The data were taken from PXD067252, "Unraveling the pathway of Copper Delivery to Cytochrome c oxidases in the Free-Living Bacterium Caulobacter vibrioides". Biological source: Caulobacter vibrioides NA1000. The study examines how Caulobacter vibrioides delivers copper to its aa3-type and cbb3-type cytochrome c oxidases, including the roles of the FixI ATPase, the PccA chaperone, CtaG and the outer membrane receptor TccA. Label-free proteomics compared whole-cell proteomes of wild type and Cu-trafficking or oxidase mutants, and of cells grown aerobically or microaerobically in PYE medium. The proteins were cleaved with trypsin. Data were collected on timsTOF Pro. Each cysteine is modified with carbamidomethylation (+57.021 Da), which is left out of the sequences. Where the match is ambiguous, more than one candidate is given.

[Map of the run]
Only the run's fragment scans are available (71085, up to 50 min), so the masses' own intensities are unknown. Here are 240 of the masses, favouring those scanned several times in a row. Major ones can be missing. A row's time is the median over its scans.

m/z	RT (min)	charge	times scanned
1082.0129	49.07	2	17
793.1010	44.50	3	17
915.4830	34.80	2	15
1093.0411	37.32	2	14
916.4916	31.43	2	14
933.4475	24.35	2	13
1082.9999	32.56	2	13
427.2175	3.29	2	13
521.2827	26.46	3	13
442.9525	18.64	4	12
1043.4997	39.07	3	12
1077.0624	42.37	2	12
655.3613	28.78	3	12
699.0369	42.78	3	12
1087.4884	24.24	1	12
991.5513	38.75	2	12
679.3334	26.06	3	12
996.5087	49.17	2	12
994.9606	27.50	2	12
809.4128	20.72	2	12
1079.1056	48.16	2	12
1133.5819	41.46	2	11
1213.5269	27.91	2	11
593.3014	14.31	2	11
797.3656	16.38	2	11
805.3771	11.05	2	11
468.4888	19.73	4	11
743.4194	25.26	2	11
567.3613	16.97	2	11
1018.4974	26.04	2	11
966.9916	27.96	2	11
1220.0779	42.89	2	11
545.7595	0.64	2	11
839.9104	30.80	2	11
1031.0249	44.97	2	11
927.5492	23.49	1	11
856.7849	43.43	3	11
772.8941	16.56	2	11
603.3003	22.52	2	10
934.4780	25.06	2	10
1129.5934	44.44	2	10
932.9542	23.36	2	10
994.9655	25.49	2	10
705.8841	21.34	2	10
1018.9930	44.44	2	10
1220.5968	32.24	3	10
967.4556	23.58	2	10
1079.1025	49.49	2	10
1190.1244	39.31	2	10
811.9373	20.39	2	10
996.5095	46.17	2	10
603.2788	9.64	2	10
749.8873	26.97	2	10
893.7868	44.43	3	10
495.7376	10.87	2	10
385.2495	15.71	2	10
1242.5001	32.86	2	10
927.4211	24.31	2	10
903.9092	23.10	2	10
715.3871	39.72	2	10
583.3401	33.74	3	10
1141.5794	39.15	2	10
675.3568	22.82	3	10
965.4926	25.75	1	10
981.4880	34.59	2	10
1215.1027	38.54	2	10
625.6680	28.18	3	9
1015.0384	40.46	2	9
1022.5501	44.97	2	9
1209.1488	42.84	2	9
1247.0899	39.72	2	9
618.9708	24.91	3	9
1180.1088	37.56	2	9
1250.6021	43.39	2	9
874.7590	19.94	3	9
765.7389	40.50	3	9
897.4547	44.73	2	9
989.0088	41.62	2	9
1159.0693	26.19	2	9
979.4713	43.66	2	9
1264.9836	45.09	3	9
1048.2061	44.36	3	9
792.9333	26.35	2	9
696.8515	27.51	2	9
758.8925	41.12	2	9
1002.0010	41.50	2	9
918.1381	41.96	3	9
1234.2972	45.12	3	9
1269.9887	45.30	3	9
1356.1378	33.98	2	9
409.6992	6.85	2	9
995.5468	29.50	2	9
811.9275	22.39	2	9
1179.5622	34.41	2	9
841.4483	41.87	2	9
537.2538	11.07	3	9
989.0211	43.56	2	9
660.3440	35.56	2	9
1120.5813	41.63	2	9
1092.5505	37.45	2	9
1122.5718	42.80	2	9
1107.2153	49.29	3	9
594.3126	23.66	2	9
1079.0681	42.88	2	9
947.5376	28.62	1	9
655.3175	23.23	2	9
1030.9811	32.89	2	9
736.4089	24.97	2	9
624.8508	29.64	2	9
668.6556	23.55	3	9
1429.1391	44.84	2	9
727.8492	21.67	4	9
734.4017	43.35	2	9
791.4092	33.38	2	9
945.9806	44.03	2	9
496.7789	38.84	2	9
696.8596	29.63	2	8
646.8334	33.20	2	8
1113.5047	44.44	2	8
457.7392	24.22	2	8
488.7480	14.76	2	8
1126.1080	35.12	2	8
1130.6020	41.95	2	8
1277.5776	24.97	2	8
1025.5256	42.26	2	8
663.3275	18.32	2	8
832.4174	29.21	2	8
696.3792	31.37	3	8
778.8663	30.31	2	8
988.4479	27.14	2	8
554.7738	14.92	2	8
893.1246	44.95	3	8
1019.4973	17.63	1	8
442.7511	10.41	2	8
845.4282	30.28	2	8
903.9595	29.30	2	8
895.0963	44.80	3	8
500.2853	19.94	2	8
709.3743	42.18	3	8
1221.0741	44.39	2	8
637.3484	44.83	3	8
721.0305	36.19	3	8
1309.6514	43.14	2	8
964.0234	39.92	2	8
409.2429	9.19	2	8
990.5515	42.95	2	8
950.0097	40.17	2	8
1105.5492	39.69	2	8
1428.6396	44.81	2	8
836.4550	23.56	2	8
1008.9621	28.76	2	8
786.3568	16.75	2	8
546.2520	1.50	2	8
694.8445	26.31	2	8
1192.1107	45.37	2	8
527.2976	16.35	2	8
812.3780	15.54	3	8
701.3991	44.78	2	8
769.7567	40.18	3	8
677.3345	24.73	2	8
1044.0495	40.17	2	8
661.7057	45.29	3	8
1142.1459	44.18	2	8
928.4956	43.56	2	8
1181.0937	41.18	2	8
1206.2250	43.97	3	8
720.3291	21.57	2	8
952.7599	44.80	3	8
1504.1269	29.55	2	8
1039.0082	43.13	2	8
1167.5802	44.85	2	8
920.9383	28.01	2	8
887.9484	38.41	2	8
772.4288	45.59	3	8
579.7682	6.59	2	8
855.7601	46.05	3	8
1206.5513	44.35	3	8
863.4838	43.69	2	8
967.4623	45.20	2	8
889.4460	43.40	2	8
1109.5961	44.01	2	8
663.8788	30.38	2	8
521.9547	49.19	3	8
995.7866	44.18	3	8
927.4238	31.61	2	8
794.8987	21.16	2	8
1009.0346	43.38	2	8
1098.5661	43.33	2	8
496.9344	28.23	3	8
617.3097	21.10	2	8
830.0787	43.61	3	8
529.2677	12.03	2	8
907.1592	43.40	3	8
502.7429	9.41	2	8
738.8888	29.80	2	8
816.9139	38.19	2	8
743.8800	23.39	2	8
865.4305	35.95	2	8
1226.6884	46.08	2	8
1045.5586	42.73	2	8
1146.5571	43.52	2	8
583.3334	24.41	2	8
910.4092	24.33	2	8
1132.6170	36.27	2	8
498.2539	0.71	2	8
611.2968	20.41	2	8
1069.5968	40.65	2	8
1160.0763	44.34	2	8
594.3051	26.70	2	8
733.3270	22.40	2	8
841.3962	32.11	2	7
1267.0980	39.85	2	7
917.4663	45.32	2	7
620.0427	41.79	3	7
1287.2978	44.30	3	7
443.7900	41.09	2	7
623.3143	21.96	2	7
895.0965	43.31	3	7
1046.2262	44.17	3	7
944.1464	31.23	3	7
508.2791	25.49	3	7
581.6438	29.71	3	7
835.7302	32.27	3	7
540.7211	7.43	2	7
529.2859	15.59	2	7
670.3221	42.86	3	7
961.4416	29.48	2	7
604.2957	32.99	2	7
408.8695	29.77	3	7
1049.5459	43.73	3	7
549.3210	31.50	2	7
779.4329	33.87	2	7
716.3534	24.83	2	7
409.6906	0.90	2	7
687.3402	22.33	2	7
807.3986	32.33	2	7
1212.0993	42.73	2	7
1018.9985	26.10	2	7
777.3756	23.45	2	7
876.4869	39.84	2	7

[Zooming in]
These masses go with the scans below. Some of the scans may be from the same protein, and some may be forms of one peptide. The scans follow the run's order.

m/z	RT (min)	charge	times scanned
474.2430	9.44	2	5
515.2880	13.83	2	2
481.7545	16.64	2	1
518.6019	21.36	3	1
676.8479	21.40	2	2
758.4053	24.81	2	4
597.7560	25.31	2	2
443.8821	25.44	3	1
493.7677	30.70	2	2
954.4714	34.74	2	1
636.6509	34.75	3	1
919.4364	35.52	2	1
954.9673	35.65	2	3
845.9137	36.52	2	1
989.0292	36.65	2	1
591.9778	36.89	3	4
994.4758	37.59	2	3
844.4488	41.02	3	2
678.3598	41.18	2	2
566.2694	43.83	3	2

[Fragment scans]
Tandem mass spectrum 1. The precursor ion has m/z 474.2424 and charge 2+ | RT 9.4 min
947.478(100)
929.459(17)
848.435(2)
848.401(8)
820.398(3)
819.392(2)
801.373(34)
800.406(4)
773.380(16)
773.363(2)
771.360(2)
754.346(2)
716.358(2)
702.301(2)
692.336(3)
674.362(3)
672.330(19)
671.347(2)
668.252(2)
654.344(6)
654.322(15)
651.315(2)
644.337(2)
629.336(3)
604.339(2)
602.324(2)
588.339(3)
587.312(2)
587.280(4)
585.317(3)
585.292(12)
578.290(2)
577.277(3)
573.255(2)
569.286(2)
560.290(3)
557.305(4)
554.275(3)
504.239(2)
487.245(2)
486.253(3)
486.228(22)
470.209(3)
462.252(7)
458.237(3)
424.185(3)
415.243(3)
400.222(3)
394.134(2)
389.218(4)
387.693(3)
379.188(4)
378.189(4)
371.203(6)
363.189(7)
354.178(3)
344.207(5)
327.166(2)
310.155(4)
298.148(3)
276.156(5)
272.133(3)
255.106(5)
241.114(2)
Rank 1: VDRDVSEK - very high, 99%
Source protein: Large ribosomal subunit protein bL17 (rplQ, B8H4G0)
Fragment annotation:
947.478	prec
801.373	b7
486.228	b4
672.330	b6
773.380	a7
654.322	b6-18
585.292	b5
848.401	y7
363.189	y3
462.252	y4
371.203	b3
276.156	y2
557.305	a5
458.237	a4
577.277	y5
354.178	b3-17
716.358	y6-17
644.337	a6

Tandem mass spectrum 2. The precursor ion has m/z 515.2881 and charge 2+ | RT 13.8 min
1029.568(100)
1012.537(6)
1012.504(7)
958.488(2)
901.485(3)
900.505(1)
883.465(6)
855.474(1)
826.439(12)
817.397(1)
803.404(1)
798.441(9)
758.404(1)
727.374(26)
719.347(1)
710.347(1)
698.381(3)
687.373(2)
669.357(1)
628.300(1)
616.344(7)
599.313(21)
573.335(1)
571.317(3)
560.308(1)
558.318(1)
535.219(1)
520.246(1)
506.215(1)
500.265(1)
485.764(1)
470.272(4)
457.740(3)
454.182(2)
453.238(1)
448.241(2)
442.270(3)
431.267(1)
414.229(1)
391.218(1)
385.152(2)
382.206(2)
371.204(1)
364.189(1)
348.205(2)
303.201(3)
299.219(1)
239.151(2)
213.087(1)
Rank 1: VRDVEQVGK - very high, 99%
Source protein: Large ribosomal subunit protein bL17 (rplQ, B8H4G0)
Fragment annotation:
1029.568	prec
727.374	b6
599.313	b5
826.439	b7
883.465	b8
470.272	b4
571.317	a5
303.201	y3
239.151	b2-17
414.229	y4-17
855.474	a8
710.347	b6-17
371.204	b3
560.308	y5
431.267	y4
453.238	b4-17
364.189	b6^2+

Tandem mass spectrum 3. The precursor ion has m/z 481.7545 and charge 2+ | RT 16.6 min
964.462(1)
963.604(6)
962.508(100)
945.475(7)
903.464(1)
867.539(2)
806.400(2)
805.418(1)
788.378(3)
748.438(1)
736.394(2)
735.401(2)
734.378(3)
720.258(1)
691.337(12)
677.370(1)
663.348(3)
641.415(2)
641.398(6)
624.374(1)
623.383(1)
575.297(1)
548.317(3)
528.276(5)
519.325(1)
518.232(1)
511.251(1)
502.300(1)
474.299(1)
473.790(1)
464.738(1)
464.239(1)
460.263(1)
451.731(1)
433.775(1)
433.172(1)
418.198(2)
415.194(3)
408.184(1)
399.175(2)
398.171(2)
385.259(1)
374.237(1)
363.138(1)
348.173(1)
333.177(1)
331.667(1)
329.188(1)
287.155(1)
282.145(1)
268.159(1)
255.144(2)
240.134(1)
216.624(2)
Rank 1: REEIYPR - high, 90%
Source protein: Poly(3-hydroxyalkanoate) depolymerase (CCNA_00250, A0A0H3C4T8)
Fragment annotation:
962.508	prec
691.337	b5
528.276	b4
415.194	b3
663.348	a5
548.317	y4
806.400	y6
255.144	y2-17
398.171	b3-17
511.251	b4-17

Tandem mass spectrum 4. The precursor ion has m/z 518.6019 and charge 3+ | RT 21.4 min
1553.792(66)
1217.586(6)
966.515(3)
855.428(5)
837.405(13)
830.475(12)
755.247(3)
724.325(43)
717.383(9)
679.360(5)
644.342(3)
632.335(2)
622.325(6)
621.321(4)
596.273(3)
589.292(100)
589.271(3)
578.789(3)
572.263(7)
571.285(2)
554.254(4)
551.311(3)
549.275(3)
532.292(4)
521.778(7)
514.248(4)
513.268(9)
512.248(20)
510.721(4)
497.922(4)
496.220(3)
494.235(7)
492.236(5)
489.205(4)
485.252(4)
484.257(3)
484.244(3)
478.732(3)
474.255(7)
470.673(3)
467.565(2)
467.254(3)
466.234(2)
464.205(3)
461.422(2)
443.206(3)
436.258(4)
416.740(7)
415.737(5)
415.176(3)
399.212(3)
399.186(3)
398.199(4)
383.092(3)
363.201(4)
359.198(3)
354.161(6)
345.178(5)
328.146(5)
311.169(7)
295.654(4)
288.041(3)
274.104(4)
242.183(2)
Rank 1: unknown

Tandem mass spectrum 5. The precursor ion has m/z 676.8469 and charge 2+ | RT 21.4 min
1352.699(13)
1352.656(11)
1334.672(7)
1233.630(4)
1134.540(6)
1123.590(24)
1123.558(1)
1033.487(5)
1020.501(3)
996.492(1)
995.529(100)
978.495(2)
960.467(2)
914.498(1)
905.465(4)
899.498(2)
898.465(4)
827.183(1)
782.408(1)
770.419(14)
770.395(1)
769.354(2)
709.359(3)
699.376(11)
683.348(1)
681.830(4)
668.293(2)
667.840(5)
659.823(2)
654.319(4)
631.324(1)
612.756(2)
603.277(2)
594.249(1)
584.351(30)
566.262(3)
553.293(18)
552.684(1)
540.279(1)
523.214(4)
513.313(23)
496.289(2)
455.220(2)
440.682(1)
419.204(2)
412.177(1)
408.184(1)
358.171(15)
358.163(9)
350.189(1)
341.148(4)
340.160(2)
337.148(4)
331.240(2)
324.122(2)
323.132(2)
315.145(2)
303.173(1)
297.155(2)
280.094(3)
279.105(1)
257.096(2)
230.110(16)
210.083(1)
Rank 1: TQQPQADAPLAGR - very high, 99%
Source protein: D-alanine--D-alanine ligase (ddl, Q9A5A9)
Fragment annotation:
995.529	y10
584.351	y6
1123.590	y11
513.313	y5
553.293	y11-18^2+
230.110	b2
358.171	b3
770.419	y8
699.376	y7
667.840	prec-18^2+
1033.487	b10-17
341.148	b3-17
654.319	b6
1233.630	y12-18
898.465	y9
566.262	b5-17
340.160	b3-18
978.495	y10-17
455.220	b4
297.155	int PQA
769.354	b7
496.289	y5-17
303.173	y3
350.189	y7^2+

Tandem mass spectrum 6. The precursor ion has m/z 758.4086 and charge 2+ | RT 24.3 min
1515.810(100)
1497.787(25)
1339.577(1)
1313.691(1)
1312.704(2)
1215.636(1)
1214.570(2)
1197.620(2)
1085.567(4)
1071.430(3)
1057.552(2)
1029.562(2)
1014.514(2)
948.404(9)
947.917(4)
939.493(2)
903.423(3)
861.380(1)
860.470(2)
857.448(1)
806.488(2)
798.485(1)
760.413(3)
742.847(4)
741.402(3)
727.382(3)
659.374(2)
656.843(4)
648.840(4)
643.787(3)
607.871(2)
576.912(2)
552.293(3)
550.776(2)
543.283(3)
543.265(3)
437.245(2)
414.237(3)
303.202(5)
Compared with scan 2, the neutral mass is about 486.24 Da heavier. Shared peaks include that scan's y3. Shifted by that mass: that scan's b3 to 857.448 (b8 here), b5 to 1085.567 (b10 here), b7 to 1312.704 (b12 here).
Rank 1: QAISSVRDVEQVGK - high, 90%
Source protein: Large ribosomal subunit protein bL17 (rplQ, B8H4G0)
Fragment annotation:
1515.810	prec
303.202	y3
656.843	b12^2+
1085.567	b10
543.283	b10^2+
414.237	y4-17
1029.562	y9
1312.704	b12
659.374	y6
939.493	b9-17
857.448	b8

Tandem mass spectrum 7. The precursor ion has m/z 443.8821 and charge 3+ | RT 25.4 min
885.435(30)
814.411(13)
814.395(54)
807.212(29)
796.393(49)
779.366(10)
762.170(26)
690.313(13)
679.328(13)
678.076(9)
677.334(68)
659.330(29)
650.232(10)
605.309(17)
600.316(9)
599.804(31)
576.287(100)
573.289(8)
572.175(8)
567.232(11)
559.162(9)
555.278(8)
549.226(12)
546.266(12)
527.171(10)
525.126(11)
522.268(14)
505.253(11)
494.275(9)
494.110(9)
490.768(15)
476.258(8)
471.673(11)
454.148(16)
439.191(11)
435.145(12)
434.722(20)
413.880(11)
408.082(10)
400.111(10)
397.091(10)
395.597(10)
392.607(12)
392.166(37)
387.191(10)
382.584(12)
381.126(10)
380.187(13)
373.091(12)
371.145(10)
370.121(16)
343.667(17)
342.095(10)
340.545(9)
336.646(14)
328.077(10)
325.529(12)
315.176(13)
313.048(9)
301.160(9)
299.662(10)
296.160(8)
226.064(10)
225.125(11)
Rank 1: MAELAHTALGCR - very high, 99%
Source protein: D-alanine--D-alanine ligase (ddl, Q9A5A9)
Fragment annotation:
576.287	y5
677.334	y6
814.395	y7
796.393	y7-18
392.166	y3
599.804	y11^2+
885.435	y8
659.330	y6-18
490.768	y9-18^2+
505.253	y4
555.278	y10-18^2+

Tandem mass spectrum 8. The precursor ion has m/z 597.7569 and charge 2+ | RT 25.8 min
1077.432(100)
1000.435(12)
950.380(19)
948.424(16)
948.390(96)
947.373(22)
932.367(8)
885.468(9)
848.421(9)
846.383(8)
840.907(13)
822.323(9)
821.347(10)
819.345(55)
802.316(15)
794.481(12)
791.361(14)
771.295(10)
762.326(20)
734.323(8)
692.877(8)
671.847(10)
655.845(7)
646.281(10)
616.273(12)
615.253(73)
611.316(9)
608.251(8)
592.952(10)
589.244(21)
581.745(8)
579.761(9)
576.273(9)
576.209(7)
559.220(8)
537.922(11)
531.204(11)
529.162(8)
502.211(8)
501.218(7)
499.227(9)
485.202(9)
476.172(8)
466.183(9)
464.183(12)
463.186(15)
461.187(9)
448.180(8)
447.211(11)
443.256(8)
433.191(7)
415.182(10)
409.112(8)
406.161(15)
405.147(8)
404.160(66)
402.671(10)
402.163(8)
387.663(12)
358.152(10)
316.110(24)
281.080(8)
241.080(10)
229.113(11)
Rank 1: KCDPNFGEEV - very high, 99%
Source protein: Poly(3-hydroxyalkanoate) depolymerase (CCNA_00250, A0A0H3C4T8)
Fragment annotation:
1077.432	b9
948.390	b8
615.253	b5
404.160	b3
819.345	b7
589.244	prec-17^2+
762.326	b6
802.316	b7-17
463.186	int FGEE
791.361	y7
415.182	y4-18
466.183	b8-17^2+
448.180	int NFGE
433.191	y4
501.218	b4

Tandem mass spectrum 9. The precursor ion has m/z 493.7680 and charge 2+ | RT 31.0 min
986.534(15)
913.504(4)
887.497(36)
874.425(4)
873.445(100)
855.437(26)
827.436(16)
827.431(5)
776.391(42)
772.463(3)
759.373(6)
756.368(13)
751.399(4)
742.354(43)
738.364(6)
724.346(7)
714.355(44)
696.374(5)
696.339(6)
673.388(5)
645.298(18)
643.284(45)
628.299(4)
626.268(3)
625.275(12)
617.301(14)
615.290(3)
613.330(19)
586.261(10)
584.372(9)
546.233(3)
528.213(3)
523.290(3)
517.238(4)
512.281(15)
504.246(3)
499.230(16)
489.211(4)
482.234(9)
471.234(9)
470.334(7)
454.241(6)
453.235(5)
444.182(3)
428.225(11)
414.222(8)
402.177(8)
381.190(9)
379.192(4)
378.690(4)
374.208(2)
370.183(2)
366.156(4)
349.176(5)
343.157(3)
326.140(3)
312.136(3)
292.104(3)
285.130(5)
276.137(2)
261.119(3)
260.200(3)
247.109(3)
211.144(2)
Rank 1: LPYTHSGVL - very high, 99%
Source protein: D-alanine--D-alanine ligase (ddl, Q9A5A9)
Fragment annotation:
873.445	y8
643.284	int PYTHSG
776.391	y7
855.437	b8
613.330	y6
499.230	int PYTH
827.436	a8
986.534	prec
512.281	y5
756.368	b7
428.225	b8^2+
586.261	int PYTHS
381.190	int HSGV
402.177	int YTH
738.364	b7-18
378.690	b7^2+
489.211	int YTHS
374.208	b3
211.144	b2

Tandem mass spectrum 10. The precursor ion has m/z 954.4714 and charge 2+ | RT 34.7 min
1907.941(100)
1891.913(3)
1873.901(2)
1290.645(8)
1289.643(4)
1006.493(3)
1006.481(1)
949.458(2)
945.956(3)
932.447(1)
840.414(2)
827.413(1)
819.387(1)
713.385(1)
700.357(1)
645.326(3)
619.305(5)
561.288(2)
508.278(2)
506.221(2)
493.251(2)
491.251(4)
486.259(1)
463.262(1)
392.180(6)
Rank 1: LDYVQPSVGHYGVFNGR - high, 90%
Source protein: Poly(3-hydroxyalkanoate) depolymerase (CCNA_00250, A0A0H3C4T8)
Fragment annotation:
1907.941	prec
392.180	b3
619.305	b5
491.251	b4
1289.643	y12
945.956	prec-17^2+
645.326	y12^2+
506.221	int DYVQ
949.458	y8
840.414	y15^2+
493.251	y4
1006.481	y9
932.447	y8-17

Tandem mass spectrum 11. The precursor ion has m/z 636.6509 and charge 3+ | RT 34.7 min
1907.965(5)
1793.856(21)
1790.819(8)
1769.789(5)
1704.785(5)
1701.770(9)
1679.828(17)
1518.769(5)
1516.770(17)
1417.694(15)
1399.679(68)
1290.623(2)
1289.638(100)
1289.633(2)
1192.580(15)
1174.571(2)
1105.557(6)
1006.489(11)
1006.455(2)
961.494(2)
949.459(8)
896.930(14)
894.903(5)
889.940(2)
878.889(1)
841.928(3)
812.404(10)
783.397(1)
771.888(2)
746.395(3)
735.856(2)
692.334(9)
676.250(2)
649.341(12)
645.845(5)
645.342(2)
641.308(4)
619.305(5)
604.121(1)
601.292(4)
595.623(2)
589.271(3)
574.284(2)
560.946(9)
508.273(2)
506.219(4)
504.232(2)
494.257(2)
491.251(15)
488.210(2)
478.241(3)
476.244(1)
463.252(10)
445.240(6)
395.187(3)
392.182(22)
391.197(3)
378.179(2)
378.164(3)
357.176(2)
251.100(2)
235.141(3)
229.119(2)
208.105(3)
The same neutral mass as scan 10, at another charge and at about the same time. Recurring here: scan 10's b3, b4, b5, y8, y9 and y12.
Rank 1: LDYVQPSVGHYGVFNGR - very high, 99%
Source protein: Poly(3-hydroxyalkanoate) depolymerase (CCNA_00250, A0A0H3C4T8)
Fragment annotation:
1289.638	y12
1399.679	y13-18
392.182	b3
1679.828	y15
1516.770	y14
491.251	b4
1192.580	y11
1417.694	y13
649.341	y6
1006.489	y9
463.252	a4
812.404	y7
949.459	y8
1105.557	y10
619.305	b5
601.292	b5-18
641.308	int PSVGHY
378.164	int DYV
391.197	int YVQ
478.241	int PSVGH
1174.571	y11-18
229.119	b2

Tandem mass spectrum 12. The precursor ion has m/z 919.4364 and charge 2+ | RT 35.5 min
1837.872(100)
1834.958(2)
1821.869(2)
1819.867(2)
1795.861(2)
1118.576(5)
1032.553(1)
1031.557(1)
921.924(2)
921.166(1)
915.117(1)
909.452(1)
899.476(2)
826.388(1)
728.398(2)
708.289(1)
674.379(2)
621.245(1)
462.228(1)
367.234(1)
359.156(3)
Rank 1: GLFGGRPVDAEDFAACR - low, 60% / none of these - low, 40%
Source protein: Protein-glutamine gamma-glutamyltransferase-like C-terminal domain-containing protein (CCNA_03887, A0A0H3IA71), if the peptide is right
Fragment annotation:
1837.872	prec
899.476	b9
Likely also present: TGEAFDVSGQATLVAESR, 2+, precursor 919.45. Ions: b4 359.156, y4 462.228, y6 674.379, y11 1118.576

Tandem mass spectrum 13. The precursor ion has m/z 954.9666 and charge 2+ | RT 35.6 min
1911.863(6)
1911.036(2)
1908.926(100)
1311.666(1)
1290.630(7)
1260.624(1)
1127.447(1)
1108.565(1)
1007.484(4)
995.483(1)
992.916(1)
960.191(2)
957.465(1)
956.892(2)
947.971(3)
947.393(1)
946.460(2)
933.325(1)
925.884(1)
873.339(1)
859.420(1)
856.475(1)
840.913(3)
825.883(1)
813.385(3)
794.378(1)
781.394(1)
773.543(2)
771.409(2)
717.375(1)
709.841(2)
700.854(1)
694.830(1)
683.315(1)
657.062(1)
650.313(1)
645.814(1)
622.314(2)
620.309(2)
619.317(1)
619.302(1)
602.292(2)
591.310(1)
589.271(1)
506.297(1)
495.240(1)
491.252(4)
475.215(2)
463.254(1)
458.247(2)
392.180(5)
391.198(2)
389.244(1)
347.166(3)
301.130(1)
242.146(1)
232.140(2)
Relative to scan 11, this peptide measures about 0.99 Da heavier. Recurring here: that scan's b3, b4 and b5. Moved by the same mass: that scan's y6 to 650.313, y7 to 813.385, y9 to 1007.484, y12 to 1290.630.
Rank 1: LDYVQPSVGHYGVFN[+0.9840]GR - very high, 98%
Source protein: Poly(3-hydroxyalkanoate) depolymerase (CCNA_00250, A0A0H3C4T8)
Fragment annotation:
1908.926	prec
1290.630	y12
392.180	b3
1007.484	y9
491.252	b4
813.385	y7
347.166	y3
840.913	y15^2+
946.460	prec-17^2+
232.140	y2
602.292	b5-17
709.841	y13^2+
650.313	y6
463.254	a4
619.302	b5
645.814	y12^2+
591.310	a5

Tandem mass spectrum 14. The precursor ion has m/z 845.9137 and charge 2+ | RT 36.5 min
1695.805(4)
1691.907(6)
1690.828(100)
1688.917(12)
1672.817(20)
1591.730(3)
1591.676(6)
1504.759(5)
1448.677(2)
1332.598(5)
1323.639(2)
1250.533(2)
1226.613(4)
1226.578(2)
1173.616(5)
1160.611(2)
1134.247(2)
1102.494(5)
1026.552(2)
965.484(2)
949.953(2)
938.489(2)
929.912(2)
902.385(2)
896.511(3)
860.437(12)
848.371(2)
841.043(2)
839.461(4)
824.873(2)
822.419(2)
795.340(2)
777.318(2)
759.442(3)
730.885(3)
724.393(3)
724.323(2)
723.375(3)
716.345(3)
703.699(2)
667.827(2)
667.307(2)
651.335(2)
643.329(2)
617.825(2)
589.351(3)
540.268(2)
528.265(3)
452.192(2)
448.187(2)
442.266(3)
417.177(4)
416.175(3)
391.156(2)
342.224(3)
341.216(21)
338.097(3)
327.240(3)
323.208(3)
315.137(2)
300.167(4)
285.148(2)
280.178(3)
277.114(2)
Rank 1: EGGFQFEHAVFTPPK - very high, 99%
Source protein: Protein-glutamine gamma-glutamyltransferase-like C-terminal domain-containing protein (CCNA_03887, A0A0H3IA71)
Fragment annotation:
1690.828	prec
341.216	y3
1332.598	b12-18
1102.494	b10
1504.759	y13
759.442	y7
442.266	y4
323.208	y3-18
896.511	y8
391.156	b4
667.307	b12-17^2+
777.318	b7-18
795.340	b7
724.323	b13^2+
Likely also present: TQADILWHASNLYR, 2+, precursor 844.43. Ions: b4 416.175, y6 723.375, y7 860.437, b8 965.484

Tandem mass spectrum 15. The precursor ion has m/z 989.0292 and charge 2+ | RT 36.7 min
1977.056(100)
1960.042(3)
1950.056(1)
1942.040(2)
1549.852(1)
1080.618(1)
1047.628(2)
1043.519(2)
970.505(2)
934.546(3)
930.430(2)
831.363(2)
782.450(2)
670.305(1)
Rank 1: YSEGGSIHVLPAPIPNAVR - low, 60% / none of these - low, 40%
Source protein: D-alanine--D-alanine ligase (ddl, Q9A5A9), if the peptide is right
Fragment annotation:
1977.056	prec
934.546	y9
930.430	b9
1047.628	y10
1043.519	b10
831.363	b8

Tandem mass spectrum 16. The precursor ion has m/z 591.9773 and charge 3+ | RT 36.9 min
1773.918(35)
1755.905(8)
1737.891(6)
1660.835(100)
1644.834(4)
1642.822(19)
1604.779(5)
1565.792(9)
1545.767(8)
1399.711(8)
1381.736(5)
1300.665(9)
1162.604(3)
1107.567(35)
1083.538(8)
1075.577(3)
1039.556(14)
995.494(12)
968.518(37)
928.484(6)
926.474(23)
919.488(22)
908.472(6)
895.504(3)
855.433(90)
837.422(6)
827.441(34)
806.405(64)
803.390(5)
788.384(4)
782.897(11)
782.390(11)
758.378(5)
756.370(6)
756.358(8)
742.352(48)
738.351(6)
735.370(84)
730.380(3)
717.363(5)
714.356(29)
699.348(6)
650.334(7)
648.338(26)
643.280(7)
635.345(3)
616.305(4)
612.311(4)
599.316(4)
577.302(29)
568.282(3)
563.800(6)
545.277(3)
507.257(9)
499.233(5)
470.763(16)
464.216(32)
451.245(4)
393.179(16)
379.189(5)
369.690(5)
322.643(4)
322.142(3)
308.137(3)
Relative to scan 9, the neutral mass is about 787.39 Da heavier. Shared peaks include scan 9's b7 and b8. Moved by the same mass: that scan's y8 to 1660.835 (y16 here).
Rank 1: LPYTHSGVLASALAMDK - very high, 99%
Source protein: D-alanine--D-alanine ligase (ddl, Q9A5A9)
Fragment annotation:
1660.835	y16
855.433	b8
735.370	y7
806.405	y8
968.518	b9
1773.918	prec
827.441	a8
464.216	y4
577.302	y5
648.338	y6
919.488	y9
1642.822	y16-18
393.179	y3
1039.556	b10
782.897	y15^2+ M+1
782.390	y15^2+
1545.767	y15-18
650.334	y13^2+
643.280	int PYTHSG
837.422	b8-18
756.370	b7
738.351	b7-18
699.348	b6
563.800	b11^2+
717.363	y7-18
1381.736	b14
612.311	b5
599.316	b12^2+
451.245	y9-18^2+
1162.604	y12
1075.577	y11

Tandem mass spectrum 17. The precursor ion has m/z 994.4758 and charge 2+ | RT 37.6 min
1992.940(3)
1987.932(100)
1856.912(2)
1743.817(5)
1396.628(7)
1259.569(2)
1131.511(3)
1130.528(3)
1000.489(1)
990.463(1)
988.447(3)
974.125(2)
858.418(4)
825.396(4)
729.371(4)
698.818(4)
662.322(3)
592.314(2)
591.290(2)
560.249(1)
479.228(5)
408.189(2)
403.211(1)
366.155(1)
Rank 1: MLYALHEAAYYASTPMR - very high, 99%
Source protein: Poly(3-hydroxyalkanoate) depolymerase (CCNA_00250, A0A0H3C4T8)
Fragment annotation:
1987.932	prec
1396.628	y12
1743.817	y15
479.228	b4
825.396	y7
858.418	b7
729.371	b6
698.818	y12^2+
662.322	y6
1130.528	y10
988.447	y8
408.189	b3
592.314	b5
1259.569	y11
591.290	y5
1856.912	y16
403.211	y3
1000.489	b9

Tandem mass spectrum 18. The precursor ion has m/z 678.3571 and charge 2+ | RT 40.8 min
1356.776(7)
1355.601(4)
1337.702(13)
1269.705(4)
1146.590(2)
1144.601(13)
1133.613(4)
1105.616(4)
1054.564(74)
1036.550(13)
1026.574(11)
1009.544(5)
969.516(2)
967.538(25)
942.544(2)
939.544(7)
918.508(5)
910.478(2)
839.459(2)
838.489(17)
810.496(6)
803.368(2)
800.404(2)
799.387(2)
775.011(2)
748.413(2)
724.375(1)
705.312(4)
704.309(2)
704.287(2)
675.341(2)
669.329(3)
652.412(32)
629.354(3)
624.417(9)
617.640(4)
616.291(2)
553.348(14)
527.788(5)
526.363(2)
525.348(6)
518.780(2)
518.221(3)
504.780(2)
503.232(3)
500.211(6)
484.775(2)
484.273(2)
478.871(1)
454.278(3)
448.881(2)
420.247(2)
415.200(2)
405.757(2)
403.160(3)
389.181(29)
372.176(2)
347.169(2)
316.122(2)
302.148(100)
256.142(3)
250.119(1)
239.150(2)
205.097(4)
Rank 1: VRPTVVWESPW - very high, 99%
Source protein: Poly(3-hydroxyalkanoate) depolymerase (CCNA_00250, A0A0H3C4T8)
Fragment annotation:
302.148	y2
1054.564	b9
652.412	b6
389.181	y3
967.538	b8
838.489	b7
553.348	b5
1036.550	b9-18
1026.574	a9
624.417	a6
939.544	a8
810.496	a7
500.211	y4-18
525.348	a5
527.788	b9^2+
1133.613	b10-18
205.097	y1
518.221	y4
403.160	int WES
454.278	b4
803.368	y6
239.150	b2-17
518.780	b9-18^2+
415.200	int VWE
484.273	b8^2+
704.309	y5

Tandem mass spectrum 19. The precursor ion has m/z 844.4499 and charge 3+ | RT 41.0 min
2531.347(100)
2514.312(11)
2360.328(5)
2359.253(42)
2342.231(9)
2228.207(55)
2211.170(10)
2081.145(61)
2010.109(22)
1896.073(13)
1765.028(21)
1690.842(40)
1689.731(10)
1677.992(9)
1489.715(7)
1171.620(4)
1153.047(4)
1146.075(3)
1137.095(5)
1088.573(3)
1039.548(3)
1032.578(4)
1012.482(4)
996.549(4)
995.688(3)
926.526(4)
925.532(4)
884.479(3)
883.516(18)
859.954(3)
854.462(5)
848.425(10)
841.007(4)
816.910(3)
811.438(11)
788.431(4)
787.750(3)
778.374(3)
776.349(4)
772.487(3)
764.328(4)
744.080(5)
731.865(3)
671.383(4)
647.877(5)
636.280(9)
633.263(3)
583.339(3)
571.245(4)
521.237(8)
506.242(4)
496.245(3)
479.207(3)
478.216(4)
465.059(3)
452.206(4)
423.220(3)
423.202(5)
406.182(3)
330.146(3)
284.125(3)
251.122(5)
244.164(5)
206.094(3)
Rank 1: TAMFANMSASLIKHEQIVTTLPK - high, 90%
Source protein: Large ribosomal subunit protein bL17 (rplQ, B8H4G0)
Fragment annotation:
2531.347	prec
2081.145	y19
2228.207	y20
2359.253	y21
2010.109	y18
1765.028	y16
1896.073	y17
2211.170	y20-17
1677.992	y15
2342.231	y21-17
636.280	b6
244.164	y2
1171.620	y21-17^2+
996.549	y18-18^2+
1032.578	y19-17^2+
583.339	y10^2+
816.910	b15^2+

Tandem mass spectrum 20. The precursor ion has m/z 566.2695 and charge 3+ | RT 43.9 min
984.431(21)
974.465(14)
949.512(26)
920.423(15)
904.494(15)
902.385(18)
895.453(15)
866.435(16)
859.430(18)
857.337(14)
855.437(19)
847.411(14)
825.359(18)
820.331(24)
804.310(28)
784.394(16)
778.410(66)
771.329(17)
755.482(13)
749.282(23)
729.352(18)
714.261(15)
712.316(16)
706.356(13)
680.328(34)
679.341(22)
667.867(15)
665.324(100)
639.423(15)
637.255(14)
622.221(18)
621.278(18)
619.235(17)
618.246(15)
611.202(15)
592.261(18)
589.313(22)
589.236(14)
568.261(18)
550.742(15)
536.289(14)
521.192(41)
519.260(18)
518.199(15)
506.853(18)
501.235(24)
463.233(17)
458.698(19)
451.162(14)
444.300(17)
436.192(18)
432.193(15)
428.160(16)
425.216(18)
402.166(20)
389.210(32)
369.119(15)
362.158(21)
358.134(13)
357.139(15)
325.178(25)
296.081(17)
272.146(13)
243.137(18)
Rank 1: YGDNAPMAVIEFVDR - very high, 99%
Source protein: Large ribosomal subunit protein bL17 (rplQ, B8H4G0)
Fragment annotation:
665.324	y5
778.410	y6
521.192	b5
389.210	y3
820.331	b8
749.282	b7
519.260	y4-17
902.385	b9-17
618.246	b6
536.289	y4
358.134	int GDNA

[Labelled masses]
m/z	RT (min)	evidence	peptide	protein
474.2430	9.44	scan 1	VDRDVSEK	rplQ
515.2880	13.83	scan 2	VRDVEQVGK	rplQ
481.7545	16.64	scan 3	REEIYPR	Poly(3-hydroxyalkanoate) depolymerase (A0A0H3C4T8)
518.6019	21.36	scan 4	unassigned	-
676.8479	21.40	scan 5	TQQPQADAPLAGR	ddl
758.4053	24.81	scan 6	QAISSVRDVEQVGK	rplQ
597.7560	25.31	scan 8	KCDPNFGEEV	Poly(3-hydroxyalkanoate) depolymerase (A0A0H3C4T8)
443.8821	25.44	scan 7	MAELAHTALGCR	ddl
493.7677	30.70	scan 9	LPYTHSGVL	ddl
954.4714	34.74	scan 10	LDYVQPSVGHYGVFNGR	Poly(3-hydroxyalkanoate) depolymerase (A0A0H3C4T8)
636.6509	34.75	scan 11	LDYVQPSVGHYGVFNGR	Poly(3-hydroxyalkanoate) depolymerase (A0A0H3C4T8)
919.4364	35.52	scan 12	GLFGGRPVDAEDFAACR (uncertain)	Protein-glutamine gamma-glutamyltransferase-like C-terminal domain-containing protein (A0A0H3IA71), if the peptide is right
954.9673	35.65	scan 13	LDYVQPSVGHYGVFN[+0.9840]GR	Poly(3-hydroxyalkanoate) depolymerase (A0A0H3C4T8)
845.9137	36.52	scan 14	EGGFQFEHAVFTPPK	Protein-glutamine gamma-glutamyltransferase-like C-terminal domain-containing protein (A0A0H3IA71)
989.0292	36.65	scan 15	YSEGGSIHVLPAPIPNAVR (uncertain)	ddl, if the peptide is right
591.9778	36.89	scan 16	LPYTHSGVLASALAMDK	ddl
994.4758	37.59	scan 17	MLYALHEAAYYASTPMR	Poly(3-hydroxyalkanoate) depolymerase (A0A0H3C4T8)
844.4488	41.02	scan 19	TAMFANMSASLIKHEQIVTTLPK	rplQ
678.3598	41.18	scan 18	VRPTVVWESPW	Poly(3-hydroxyalkanoate) depolymerase (A0A0H3C4T8)
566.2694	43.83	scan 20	YGDNAPMAVIEFVDR	rplQ

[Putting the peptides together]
- Scans 1, 2, 6, 19 and 20: 5 peptides of Large ribosomal subunit protein bL17 (rplQ, B8H4G0). These scans cover residues 18-40, 65-78 and 104-123 of its 137 residues.
- Scans 3, 8, 10, 11, 13, 17 and 18: 5 peptides of Poly(3-hydroxyalkanoate) depolymerase (CCNA_00250, A0A0H3C4T8). These scans cover residues 1-17, 76-86, 379-395, 398-404 and 411-420 of its 420 residues.
- Scans 5, 7, 9 and 16: 4 peptides of D-alanine--D-alanine ligase (ddl, Q9A5A9). These scans cover residues 2-14, 92-108 and 248-259 of its 324 residues. Scan 15 may belong here too.